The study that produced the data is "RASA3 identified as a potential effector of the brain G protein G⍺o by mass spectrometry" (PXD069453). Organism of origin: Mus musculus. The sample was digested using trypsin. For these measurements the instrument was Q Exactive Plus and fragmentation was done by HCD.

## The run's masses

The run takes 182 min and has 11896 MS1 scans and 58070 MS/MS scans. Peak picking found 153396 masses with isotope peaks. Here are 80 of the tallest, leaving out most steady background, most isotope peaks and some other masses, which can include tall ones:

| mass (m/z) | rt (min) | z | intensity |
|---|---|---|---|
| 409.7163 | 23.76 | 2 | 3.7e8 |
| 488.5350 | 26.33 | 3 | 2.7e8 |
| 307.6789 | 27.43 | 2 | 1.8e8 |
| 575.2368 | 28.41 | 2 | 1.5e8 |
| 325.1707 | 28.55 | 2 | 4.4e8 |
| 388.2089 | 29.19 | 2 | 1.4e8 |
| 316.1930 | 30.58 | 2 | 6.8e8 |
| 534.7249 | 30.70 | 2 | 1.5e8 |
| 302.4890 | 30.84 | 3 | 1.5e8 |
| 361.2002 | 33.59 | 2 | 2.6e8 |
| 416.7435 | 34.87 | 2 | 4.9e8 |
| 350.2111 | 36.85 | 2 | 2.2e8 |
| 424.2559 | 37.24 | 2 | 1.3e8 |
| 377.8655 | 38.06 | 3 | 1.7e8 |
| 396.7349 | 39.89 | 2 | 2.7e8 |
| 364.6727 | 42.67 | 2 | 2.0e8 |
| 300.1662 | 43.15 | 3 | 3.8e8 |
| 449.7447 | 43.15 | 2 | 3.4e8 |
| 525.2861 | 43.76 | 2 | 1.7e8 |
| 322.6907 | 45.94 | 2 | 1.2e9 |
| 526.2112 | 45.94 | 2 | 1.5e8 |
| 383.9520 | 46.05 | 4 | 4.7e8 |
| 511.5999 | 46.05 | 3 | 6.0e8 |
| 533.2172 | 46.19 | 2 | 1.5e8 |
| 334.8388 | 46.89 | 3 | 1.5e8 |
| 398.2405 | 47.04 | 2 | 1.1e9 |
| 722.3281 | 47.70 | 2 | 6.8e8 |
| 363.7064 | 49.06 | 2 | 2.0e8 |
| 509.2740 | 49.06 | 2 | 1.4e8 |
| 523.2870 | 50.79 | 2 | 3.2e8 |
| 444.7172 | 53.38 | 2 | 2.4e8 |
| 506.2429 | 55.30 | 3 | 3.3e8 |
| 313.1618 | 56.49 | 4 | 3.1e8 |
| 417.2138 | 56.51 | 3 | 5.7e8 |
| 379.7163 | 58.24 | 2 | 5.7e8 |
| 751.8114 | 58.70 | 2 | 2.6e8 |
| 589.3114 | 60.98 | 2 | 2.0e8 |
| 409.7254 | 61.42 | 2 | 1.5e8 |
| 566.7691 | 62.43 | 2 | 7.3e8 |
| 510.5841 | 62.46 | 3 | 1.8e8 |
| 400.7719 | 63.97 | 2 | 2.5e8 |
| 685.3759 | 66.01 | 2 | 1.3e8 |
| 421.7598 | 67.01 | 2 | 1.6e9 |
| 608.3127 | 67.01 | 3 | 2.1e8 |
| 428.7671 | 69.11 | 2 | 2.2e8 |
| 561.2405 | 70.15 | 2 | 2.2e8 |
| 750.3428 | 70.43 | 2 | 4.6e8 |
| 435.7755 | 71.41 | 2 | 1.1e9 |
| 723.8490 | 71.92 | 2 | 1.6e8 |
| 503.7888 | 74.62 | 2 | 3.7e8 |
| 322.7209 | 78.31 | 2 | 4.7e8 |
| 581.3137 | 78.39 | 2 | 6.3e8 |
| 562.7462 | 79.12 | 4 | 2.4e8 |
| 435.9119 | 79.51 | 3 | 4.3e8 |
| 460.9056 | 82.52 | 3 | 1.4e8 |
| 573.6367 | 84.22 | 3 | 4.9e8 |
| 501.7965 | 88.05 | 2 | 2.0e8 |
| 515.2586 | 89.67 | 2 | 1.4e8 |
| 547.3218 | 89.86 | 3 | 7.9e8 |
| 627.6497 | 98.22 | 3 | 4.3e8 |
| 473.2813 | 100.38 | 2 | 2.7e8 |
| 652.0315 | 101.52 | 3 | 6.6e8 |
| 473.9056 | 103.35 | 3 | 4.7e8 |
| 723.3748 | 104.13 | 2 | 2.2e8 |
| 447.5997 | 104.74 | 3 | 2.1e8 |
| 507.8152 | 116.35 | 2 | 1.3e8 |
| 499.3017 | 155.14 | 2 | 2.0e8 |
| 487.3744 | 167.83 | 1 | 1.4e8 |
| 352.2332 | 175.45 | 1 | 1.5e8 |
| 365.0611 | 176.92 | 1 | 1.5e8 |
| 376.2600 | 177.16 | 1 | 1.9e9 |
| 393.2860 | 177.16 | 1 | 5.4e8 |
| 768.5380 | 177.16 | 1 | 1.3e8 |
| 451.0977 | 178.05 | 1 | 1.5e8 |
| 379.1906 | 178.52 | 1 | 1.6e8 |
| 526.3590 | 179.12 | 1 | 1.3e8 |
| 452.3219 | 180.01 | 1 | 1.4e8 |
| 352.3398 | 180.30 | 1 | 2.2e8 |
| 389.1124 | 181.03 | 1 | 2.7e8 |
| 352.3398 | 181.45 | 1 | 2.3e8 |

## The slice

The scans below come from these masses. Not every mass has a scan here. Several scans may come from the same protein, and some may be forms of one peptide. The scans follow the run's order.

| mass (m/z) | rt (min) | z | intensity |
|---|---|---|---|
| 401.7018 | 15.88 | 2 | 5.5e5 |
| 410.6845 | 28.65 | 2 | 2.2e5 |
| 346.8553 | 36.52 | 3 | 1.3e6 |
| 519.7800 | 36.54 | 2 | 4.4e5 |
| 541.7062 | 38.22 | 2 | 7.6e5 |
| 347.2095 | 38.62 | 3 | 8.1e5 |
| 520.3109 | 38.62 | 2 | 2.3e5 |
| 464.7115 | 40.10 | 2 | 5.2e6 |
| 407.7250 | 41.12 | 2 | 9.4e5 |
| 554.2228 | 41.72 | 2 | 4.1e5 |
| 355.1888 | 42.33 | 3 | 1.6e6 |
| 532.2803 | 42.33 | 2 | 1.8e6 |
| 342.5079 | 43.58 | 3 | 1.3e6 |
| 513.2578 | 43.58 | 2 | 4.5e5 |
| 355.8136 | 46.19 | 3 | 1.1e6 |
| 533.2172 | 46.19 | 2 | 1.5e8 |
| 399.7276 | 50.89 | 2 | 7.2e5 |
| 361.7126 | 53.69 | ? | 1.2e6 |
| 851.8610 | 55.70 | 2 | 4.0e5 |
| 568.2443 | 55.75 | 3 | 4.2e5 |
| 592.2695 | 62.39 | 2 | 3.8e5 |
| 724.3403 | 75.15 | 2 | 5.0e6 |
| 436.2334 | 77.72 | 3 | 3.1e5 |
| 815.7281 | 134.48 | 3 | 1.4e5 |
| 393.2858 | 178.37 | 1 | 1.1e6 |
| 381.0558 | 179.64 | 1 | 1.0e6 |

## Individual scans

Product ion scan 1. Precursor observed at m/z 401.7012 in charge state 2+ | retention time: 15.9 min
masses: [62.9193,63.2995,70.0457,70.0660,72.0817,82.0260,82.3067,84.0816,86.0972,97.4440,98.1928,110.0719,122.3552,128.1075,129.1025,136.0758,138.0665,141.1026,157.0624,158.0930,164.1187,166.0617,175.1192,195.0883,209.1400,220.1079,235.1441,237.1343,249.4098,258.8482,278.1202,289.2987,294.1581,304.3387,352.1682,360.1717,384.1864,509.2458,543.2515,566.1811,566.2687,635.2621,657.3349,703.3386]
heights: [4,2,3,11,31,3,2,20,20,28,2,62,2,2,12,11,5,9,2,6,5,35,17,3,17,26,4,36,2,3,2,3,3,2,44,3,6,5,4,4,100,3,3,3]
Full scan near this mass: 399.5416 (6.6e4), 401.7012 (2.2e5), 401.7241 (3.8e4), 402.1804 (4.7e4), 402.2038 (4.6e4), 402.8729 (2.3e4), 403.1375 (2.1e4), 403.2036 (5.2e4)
Assigned peaks:
72.08,V immonium
110.07,H immonium
136.08,Y immonium
158.09,y1-NH3
175.12,y1
195.09,int(HG)
209.14,a2
237.13,b2
294.16,b3
352.17,y6++
509.25,y4
566.27,y5
703.34,y6
Proposed peptides: {"VHGNYGR": "near certain"}
Source protein: Sorting nexin-4 (Snx4, Q91YJ2)

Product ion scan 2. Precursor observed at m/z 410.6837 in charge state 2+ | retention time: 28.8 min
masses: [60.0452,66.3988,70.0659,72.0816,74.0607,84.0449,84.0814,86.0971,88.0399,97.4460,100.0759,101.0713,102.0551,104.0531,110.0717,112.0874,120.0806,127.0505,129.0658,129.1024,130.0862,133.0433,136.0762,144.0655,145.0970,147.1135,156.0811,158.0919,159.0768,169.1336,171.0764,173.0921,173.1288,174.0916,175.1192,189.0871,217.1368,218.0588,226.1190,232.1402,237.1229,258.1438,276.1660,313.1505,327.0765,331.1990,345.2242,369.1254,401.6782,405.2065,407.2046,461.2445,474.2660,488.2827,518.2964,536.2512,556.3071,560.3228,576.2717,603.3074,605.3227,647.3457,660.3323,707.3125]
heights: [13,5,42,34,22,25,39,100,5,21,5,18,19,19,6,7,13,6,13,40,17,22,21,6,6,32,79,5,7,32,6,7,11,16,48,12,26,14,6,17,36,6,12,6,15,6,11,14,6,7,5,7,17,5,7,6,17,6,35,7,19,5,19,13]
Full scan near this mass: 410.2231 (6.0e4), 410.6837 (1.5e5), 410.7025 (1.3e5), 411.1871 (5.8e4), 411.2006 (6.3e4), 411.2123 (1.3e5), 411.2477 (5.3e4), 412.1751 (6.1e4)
Assigned peaks:
84.04,E-H2O immonium
86.10,L/I immonium
102.06,E immonium
112.09,R-NH3 immonium
133.04,a1
158.09,y1-NH3
175.12,y1
218.06,b2
232.14,y2
345.22,y3
401.68,precursor-H2O++
474.27,y4
603.31,y5
660.33,y6
Proposed peptides: {"C(+57.02)GEELGR": "near certain"}
Source protein: 26S proteasome non-ATPase regulatory subunit 8 (Psmd8, Q9CX56)

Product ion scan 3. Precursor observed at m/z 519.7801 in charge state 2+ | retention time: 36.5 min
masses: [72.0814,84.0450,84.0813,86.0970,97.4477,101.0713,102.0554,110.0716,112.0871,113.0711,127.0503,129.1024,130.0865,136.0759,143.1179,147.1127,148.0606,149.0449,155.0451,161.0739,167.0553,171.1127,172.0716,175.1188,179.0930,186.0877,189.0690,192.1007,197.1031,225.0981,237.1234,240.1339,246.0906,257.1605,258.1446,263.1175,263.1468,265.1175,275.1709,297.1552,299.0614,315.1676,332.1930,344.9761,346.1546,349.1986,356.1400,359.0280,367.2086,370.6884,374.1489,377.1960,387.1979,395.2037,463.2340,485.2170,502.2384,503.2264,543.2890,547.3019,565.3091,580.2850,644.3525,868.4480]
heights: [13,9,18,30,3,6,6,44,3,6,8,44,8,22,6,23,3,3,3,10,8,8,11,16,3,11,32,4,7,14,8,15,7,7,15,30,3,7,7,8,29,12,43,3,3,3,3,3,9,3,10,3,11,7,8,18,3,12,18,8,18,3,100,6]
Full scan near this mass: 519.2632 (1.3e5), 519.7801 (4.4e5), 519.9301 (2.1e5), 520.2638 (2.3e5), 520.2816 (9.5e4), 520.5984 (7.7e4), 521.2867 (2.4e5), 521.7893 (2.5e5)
Assigned peaks:
72.08,V immonium
86.10,L/I immonium
110.07,H immonium
112.09,R-NH3 immonium
143.12,a2
171.11,b2
175.12,y1
240.13,b3-H2O
258.14,b3
367.21,a4
377.20,b4-H2O
395.20,b4
547.30,y4
644.35,y5
868.45,y7
Proposed peptides: {"VASHPVLC(+57.02)R": "near certain"}
Source protein: Sorting nexin-4 (Snx4, Q91YJ2)

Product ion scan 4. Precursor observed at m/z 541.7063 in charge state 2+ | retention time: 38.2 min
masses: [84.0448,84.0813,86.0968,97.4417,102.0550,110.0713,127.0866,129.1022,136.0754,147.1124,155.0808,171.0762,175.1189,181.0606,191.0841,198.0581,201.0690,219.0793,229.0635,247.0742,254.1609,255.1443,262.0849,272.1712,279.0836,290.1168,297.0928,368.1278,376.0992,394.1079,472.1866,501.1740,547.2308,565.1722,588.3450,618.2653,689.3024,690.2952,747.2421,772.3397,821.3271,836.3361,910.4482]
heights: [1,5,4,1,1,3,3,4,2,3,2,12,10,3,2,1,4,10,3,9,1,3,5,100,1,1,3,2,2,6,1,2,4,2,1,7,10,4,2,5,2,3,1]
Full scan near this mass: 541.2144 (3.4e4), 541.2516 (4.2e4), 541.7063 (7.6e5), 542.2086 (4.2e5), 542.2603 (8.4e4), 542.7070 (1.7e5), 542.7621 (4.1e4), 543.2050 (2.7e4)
Assigned peaks:
175.12,y1
219.08,a2
229.06,b2-H2O
247.07,b2
254.16,y2-H2O
255.14,y2-NH3
272.17,y2
279.08,int(MM(+15.99))
290.12,int(M(+15.99)AA)
376.10,b3-H2O
394.11,b3
472.19,b5-CH4SO
547.23,y4
618.27,y5
689.30,y6
747.24,b7-CH4SO
772.34,y7-CH4SO
836.34,y7
Proposed peptides: {"N(+0.98)MM(+15.99)AAC(+57.02)DPR": "near certain"}
Source protein: Tubulin beta-2A chain (Tubb2a, Q7TMM9) (or a close relative)

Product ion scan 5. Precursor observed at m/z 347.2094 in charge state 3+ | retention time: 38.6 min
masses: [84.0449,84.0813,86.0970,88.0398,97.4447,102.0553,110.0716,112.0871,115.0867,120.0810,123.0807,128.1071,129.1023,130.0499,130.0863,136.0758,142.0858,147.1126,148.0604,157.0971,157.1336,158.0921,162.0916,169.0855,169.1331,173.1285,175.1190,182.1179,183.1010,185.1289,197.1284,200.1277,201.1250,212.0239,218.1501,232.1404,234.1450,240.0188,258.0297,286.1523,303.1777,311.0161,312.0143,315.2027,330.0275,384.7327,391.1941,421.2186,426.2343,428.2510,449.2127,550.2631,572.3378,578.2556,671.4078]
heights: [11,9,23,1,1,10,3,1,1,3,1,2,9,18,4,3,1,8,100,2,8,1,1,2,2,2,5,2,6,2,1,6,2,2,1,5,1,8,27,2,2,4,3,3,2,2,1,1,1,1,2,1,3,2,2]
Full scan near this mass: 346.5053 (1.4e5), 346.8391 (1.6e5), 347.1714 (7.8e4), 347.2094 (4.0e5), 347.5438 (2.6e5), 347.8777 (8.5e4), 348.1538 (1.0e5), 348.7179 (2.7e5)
Assigned peaks:
84.04,E-H2O immonium
84.08,K-NH3 immonium
86.10,L/I immonium
102.06,E immonium
129.10,y1-H2O
130.09,y1-NH3
147.11,y1
157.13,a2
185.13,b2
201.13,y2-NH3
218.15,y2
315.20,y3
384.73,y7++
426.23,y4-H2O
428.25,y8++
572.34,y5
671.41,y6
Proposed peptides: {"ALSPVKEPAK": "near certain"}
Source protein: Synaptopodin (Synpo, Q8CC35)

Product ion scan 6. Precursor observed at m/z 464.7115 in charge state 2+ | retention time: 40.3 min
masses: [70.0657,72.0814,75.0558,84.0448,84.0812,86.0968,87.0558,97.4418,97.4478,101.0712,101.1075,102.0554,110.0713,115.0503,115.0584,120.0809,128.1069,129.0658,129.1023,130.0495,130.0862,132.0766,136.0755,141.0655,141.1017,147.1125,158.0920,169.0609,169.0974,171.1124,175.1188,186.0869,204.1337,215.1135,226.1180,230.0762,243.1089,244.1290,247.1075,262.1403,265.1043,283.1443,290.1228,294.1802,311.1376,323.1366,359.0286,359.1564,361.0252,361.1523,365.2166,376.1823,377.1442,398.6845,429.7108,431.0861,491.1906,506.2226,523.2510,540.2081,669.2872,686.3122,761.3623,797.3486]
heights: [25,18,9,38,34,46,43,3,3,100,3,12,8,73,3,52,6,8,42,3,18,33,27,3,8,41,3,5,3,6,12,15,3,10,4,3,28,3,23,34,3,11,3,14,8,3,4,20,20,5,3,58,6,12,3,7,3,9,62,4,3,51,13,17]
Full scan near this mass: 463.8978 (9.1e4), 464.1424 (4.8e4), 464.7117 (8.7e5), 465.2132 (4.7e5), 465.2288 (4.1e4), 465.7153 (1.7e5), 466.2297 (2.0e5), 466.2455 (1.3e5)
Assigned peaks:
84.04,Q-NH3 immonium
84.08,K-NH3 immonium
87.06,a2
101.07,Q immonium
101.11,K immonium
115.05,b2
120.08,F immonium
129.10,y1-H2O
130.09,y1-NH3
136.08,Y immonium
147.11,y1
158.09,int(GQ-CO)
186.09,int(GQ)
215.11,a3
230.08,int(ND)
243.11,b3
244.13,y2-H2O
262.14,y2
283.14,int(YF-CO)
311.14,int(YF)
359.16,y3-NH3
376.18,y3
377.14,int(FND)
398.68,y6-H2O++
506.22,y4-NH3
523.25,y4
540.21,int(YFND)
669.29,y5-NH3
686.31,y5
797.35,y6-NH3
Proposed peptides: {"GGQYFNDK": "near certain"}
Source protein: Synaptic vesicle glycoprotein 2A (Sv2a, Q9JIS5)

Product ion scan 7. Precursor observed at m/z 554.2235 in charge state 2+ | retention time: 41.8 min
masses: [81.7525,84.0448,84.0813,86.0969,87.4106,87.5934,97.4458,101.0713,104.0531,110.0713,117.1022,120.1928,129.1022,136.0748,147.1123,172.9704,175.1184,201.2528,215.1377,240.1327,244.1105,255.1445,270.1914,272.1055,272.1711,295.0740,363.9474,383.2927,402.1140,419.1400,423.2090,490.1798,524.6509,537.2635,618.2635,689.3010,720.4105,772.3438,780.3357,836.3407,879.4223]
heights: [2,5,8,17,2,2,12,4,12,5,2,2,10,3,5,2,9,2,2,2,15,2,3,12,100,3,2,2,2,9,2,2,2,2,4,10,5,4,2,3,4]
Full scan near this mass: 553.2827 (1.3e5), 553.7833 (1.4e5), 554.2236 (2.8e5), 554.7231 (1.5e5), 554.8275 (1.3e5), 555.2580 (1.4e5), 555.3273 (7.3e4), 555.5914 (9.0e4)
Against scan 4, this peptide measures about 25.03 Da heavier. Recurring here: that scan's y1, y2, y5, y6 and y7. Moved by the same mass: that scan's b2 to 272.11, b3 to 419.14.
Assigned peaks:
104.05,M immonium
175.12,y1
244.11,a2
255.14,y2-NH3
272.11,b2
272.17,y2
402.11,b3-NH3
419.14,b3
490.18,b4
618.26,y5
689.30,y6
772.34,y7-CH4SO
836.34,y7
Proposed peptides: {"(+26.02)-NMM(+15.99)AAC(+57.02)DPR": "very likely"}
Source protein: Tubulin beta-2A chain (Tubb2a, Q7TMM9) (or a close relative)

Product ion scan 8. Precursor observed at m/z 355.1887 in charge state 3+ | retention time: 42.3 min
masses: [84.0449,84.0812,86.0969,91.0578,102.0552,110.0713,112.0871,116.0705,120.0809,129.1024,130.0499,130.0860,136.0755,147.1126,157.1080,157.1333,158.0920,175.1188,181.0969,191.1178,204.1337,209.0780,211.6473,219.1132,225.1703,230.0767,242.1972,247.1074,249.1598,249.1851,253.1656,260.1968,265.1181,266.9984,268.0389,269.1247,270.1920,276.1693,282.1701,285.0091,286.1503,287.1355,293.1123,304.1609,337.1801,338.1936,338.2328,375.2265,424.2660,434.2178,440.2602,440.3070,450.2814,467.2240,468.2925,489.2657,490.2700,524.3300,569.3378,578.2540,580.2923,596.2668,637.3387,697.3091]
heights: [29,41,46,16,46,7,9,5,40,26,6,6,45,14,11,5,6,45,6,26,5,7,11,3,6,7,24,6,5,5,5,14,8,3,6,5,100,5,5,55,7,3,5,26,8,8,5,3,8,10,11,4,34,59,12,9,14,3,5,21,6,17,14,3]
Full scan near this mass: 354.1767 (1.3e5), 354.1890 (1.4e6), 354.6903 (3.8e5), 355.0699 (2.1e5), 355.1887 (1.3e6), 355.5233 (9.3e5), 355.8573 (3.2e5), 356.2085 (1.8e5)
Assigned peaks:
84.04,E-H2O immonium
86.10,L/I immonium
102.06,E immonium
112.09,R-NH3 immonium
136.08,Y immonium
157.11,y1-H2O
158.09,y1-NH3
175.12,y1
242.20,a2
253.17,b2-NH3
265.12,int(EY-CO)
270.19,b2
286.15,y2-H2O
287.14,y2-NH3
293.11,int(EY)
304.16,y2
450.28,b4-H2O
467.22,y3
468.29,b4
578.25,y4-H2O
596.27,y4
697.31,y5
Proposed peptides: {"RLPTEYER": "near certain"}
Source protein: MAP/microtubule affinity-regulating kinase 3 (Mark3, Q03141)

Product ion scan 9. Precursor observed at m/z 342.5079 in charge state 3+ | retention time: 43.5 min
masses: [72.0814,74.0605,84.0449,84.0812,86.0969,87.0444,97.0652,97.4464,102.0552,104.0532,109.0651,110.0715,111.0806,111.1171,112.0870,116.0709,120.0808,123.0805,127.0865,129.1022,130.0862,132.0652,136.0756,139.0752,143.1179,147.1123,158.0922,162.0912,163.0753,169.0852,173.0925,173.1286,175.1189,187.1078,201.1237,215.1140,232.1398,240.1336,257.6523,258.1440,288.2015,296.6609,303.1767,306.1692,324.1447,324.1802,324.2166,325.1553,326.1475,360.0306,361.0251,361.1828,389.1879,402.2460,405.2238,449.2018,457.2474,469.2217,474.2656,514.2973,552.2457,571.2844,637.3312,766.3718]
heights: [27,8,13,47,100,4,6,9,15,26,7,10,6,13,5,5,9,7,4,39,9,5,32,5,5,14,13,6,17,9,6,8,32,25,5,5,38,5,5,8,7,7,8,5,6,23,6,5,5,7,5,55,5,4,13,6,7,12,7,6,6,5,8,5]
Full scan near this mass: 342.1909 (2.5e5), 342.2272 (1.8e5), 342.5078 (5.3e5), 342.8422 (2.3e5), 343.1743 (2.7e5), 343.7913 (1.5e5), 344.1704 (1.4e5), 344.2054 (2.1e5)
Assigned peaks:
84.04,E-H2O immonium
84.08,K-NH3 immonium
86.10,L/I immonium
102.06,E immonium
104.05,M immonium
112.09,R-NH3 immonium
136.08,Y immonium
158.09,y1-NH3
175.12,y1
215.11,y2-NH3
232.14,y2
240.13,int(KE-H2O)
258.14,int(KE)
361.18,y3
389.19,b3
474.27,y4
552.25,b4
637.33,y5
766.37,y6
Proposed peptides: {"MKEYLEGR": "near certain"}
Source protein: SLIT-ROBO Rho GTPase-activating protein 2 (Srgap2, Q91Z67)

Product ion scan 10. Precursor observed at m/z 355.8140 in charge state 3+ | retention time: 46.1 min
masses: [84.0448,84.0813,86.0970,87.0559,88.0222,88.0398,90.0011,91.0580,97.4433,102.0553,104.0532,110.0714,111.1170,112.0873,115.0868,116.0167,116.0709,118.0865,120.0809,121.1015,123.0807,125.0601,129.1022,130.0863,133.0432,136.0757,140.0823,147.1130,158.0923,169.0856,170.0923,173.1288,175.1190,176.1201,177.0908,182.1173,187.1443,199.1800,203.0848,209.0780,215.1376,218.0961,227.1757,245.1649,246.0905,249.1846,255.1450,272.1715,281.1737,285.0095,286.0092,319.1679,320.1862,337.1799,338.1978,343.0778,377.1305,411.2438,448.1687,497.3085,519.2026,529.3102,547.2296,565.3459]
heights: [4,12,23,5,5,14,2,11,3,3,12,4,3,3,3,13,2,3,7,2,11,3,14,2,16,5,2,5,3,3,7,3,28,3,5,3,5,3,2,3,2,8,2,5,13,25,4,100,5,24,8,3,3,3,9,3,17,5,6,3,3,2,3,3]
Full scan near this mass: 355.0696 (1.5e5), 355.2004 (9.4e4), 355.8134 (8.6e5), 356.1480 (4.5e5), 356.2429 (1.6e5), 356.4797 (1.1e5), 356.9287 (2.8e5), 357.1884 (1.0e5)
Compared with scan 4, this peptide measures about 16.98 Da lighter. Shared peaks include that scan's y1, y2 and y4. Moved by the same mass: that scan's b3 to 377.13.
Assigned peaks:
87.06,a1
88.04,D immonium
104.05,M immonium
112.09,R-NH3 immonium
133.04,C(cam) immonium
158.09,y1-NH3
175.12,y1
176.12,y1 iso1
218.10,a2
246.09,b2
255.15,y2-NH3
272.17,y2
377.13,b3
448.17,b4
519.20,b5
547.23,y4
Proposed peptides: {"NMMAAC(+57.02)DPR": "near certain"}
Source protein: Tubulin beta-2A chain (Tubb2a, Q7TMM9) (or a close relative)

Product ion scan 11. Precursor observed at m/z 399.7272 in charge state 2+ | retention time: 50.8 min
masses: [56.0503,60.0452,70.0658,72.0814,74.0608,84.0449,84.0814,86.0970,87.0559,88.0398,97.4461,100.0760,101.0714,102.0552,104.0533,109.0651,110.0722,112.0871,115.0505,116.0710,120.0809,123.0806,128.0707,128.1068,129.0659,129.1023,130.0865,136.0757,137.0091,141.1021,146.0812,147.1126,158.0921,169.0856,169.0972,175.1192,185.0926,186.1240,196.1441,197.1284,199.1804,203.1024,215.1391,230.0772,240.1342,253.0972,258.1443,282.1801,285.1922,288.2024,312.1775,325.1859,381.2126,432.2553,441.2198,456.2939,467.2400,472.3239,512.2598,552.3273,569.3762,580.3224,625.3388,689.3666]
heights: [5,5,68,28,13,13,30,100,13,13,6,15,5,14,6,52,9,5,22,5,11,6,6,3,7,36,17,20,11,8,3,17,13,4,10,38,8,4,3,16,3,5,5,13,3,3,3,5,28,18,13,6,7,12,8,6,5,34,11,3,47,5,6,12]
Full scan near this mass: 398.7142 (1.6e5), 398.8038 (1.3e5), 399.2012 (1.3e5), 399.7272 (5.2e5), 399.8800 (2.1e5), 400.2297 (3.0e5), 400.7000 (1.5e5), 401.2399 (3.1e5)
Assigned peaks:
70.07,P immonium
86.10,L/I immonium
87.06,a2
88.04,D immonium
112.09,R-NH3 immonium
115.05,b2
141.10,int(PA-CO)
158.09,y1-NH3
169.10,int(PA)
175.12,y1
230.08,b3
282.18,int(PAL)
285.19,y5++
288.20,y2
472.32,y4
569.38,y5
Proposed peptides: {"GGDPALIR": "toss-up"}
Source protein: Serine--tRNA ligase, cytoplasmic (Sars1, P26638), if the peptide is right

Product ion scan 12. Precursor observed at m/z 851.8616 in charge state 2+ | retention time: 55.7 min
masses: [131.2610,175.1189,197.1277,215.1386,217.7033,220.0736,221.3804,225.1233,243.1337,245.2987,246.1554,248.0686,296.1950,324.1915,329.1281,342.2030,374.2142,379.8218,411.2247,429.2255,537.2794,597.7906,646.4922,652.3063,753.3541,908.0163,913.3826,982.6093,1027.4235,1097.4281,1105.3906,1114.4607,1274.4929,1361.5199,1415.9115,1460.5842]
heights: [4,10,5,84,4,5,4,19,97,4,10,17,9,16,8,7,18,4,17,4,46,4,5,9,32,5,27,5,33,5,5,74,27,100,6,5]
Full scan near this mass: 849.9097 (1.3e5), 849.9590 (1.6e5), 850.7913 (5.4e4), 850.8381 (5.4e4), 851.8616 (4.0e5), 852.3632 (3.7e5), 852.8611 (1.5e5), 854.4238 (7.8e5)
Assigned peaks:
175.12,y1
215.14,a2
220.07,int(SC(+57.02)-CO)
225.12,b2-H2O
243.13,b2
246.16,y2
248.07,int(SC(+57.02))
324.19,b3-H2O
342.20,b3
374.21,y3
411.22,b4-H2O
537.28,y4
652.31,y5
753.35,y6
913.38,y7
1027.42,y8
1097.43,y9-NH3
1114.46,y9
1274.49,y10
1361.52,y11
1460.58,y12
Proposed peptides: {"ELVSC(+57.02)SNC(+57.02)TDYQAR": "near certain"}
Source protein: Serine--tRNA ligase, cytoplasmic (Sars1, P26638)

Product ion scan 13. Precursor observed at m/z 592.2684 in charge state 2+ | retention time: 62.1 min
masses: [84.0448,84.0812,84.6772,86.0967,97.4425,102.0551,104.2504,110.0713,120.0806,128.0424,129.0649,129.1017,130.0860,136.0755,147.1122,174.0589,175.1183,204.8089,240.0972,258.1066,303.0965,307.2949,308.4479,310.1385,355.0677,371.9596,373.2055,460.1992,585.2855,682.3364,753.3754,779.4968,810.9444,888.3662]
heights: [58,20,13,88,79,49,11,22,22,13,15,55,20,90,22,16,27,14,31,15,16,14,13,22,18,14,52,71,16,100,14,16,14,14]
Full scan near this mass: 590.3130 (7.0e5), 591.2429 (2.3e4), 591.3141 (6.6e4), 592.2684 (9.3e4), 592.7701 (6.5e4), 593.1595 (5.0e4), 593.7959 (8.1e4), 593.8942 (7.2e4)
Assigned peaks:
84.04,E-H2O immonium
84.08,K-NH3 immonium
102.06,E immonium
129.10,y1-H2O
130.09,y1-NH3
147.11,y1
174.06,b1
303.10,b2
310.14,int(PPD)
373.21,y3
585.29,y5
682.34,y6
753.38,y7
Proposed peptides: {"(+42.01)-MEQAPPDPEK": "near certain"}
Source protein: Sorting nexin-4 (Snx4, Q91YJ2)

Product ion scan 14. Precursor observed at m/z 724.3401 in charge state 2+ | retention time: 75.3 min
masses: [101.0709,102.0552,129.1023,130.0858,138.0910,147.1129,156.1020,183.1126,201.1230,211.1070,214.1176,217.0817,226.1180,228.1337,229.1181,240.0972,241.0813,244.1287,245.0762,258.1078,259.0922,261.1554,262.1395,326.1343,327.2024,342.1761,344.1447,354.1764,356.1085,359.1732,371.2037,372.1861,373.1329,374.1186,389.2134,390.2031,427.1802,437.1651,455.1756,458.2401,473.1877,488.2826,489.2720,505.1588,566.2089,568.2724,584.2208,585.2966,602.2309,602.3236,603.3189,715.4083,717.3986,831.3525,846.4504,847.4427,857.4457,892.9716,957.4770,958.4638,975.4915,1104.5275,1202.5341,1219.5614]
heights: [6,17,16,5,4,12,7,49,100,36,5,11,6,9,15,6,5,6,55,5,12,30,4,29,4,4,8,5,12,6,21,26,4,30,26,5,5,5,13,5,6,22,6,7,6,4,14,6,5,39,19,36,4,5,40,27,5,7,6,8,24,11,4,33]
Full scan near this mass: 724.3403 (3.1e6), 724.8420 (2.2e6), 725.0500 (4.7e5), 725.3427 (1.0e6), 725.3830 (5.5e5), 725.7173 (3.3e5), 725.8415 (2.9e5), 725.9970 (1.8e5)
Assigned peaks:
101.07,Q immonium
102.06,a1
129.10,y1-H2O
130.09,y1-NH3
147.11,y1
201.12,a2
211.11,b2-H2O
214.12,int(NV)
217.08,int(DE-CO)
228.13,int(LN)
229.12,b2
241.08,int(EQ(+0.98)-H2O)
244.13,y2-NH3
245.08,int(DE)
259.09,int(EQ(+0.98))
261.16,y2
326.13,b3-H2O
327.20,int(LNV)
342.18,int(NVQ)
344.14,b3
356.11,int(DEQ(+0.98)-H2O)
359.17,int(MLN)
371.20,y3-H2O
372.19,y3-NH3
374.12,int(DEQ(+0.98))
389.21,y3
455.18,b4-H2O
458.24,int(MLNV)
473.19,b4
488.28,y4
505.16,int(DEQ(+0.98)M)
584.22,b5-H2O
585.30,y5-NH3
602.23,b5
602.32,y5
715.41,y6
846.45,y7
958.46,y8-NH3
975.49,y8
1104.53,y9
1202.53,y10-NH3
1219.56,y10
Proposed peptides: {"EVDEQ(+0.98)MLNVQNK": "near certain"}
Source protein: Tubulin beta-2A chain (Tubb2a, Q7TMM9) (or a close relative)

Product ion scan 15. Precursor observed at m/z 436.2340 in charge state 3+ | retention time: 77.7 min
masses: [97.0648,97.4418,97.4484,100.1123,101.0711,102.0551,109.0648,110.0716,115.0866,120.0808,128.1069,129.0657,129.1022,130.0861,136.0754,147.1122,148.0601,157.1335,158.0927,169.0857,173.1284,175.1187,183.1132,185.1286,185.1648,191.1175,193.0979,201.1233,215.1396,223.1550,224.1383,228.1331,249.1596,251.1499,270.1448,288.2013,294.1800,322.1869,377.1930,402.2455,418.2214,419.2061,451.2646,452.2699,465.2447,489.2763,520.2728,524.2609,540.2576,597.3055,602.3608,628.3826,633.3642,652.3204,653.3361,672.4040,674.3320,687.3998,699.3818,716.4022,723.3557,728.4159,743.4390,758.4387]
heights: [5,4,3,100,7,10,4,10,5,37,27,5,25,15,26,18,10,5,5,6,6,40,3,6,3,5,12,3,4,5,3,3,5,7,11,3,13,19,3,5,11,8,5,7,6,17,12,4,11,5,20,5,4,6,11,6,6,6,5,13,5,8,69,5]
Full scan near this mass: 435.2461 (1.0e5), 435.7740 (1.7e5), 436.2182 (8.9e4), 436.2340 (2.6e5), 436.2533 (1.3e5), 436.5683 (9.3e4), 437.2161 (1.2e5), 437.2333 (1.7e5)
Assigned peaks:
102.06,E immonium
120.08,F immonium
129.10,y1-H2O
130.09,y1-NH3
147.11,y1
173.13,a2
183.11,b2-H2O
201.12,b2
294.18,y2
520.27,y4
597.31,y10++
633.36,y5
674.33,b6
743.44,y6-H2O
Proposed peptides: {"ISDTEKLPEFK": "near certain"}
Source protein: Phosphorylase b kinase regulatory subunit beta (Phkb, Q7TSH2)

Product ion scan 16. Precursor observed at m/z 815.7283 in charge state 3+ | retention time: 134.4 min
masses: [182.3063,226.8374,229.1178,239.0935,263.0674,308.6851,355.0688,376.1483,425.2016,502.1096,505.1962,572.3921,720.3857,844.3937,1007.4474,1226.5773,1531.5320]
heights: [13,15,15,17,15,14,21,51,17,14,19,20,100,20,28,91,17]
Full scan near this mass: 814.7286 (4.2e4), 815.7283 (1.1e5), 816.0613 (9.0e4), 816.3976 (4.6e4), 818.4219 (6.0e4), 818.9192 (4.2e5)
Assigned peaks:
229.12,int(DL)
263.07,b2
376.15,b3
425.20,y3
505.20,b4
720.39,y6
844.39,b7
1007.45,b8
1226.58,y10
Proposed peptides: {"M(+15.99)DLEKPNYIVPDYMPVVYDK": "very likely"}
Source protein: Cytoplasmic dynein 1 heavy chain 1 (Dync1h1, Q9JHU4)

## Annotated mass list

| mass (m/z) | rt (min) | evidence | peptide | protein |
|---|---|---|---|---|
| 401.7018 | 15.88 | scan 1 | VHGNYGR | Snx4 |
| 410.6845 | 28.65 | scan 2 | C(+57.02)GEELGR | Psmd8 |
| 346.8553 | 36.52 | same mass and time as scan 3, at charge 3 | VASHPVLC(+57.02)R | Snx4 |
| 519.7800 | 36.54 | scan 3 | VASHPVLC(+57.02)R | Snx4 |
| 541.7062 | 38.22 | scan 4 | N(+0.98)MM(+15.99)AAC(+57.02)DPR | Tubb2a (or a close relative) |
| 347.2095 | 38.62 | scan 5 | ALSPVKEPAK | Synpo |
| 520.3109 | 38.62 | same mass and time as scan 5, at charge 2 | ALSPVKEPAK | Synpo |
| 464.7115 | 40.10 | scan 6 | GGQYFNDK | Sv2a |
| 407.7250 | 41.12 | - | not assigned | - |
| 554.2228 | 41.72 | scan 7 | (+26.02)-NMM(+15.99)AAC(+57.02)DPR | Tubb2a (or a close relative) |
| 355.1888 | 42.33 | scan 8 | RLPTEYER | Mark3 |
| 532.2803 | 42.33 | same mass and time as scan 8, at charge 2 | RLPTEYER | Mark3 |
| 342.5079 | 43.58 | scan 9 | MKEYLEGR | Srgap2 |
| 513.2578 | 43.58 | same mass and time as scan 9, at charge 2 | MKEYLEGR | Srgap2 |
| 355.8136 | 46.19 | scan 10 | NMMAAC(+57.02)DPR | Tubb2a (or a close relative) |
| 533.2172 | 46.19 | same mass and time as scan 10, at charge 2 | NMMAAC(+57.02)DPR | Tubb2a (or a close relative) |
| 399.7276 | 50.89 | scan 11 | GGDPALIR (uncertain) | Sars1, if the peptide is right |
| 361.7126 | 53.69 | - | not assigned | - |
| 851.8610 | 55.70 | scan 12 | ELVSC(+57.02)SNC(+57.02)TDYQAR | Sars1 |
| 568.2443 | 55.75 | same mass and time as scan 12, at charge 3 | ELVSC(+57.02)SNC(+57.02)TDYQAR | Sars1 |
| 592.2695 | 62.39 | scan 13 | (+42.01)-MEQAPPDPEK | Snx4 |
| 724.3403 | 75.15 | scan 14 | EVDEQ(+0.98)MLNVQNK | Tubb2a (or a close relative) |
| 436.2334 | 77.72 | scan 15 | ISDTEKLPEFK | Phkb |
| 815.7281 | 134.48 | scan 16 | M(+15.99)DLEKPNYIVPDYMPVVYDK | Dync1h1 |
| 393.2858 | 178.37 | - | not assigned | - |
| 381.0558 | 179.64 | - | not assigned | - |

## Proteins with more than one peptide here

- Scans 1, 3 and 13: 3 peptides of Sorting nexin-4 (Snx4, Q91YJ2). These scans cover residues 1-10, 165-173 and 254-260 of its 450 residues.
- Scans 4, 7, 10 and 14: 2 peptides of Tubulin beta-2A chain (Tubb2a, Q7TMM9). These scans cover residues 298-306 and 325-336 of its 445 residues. Each could also come from a close relative.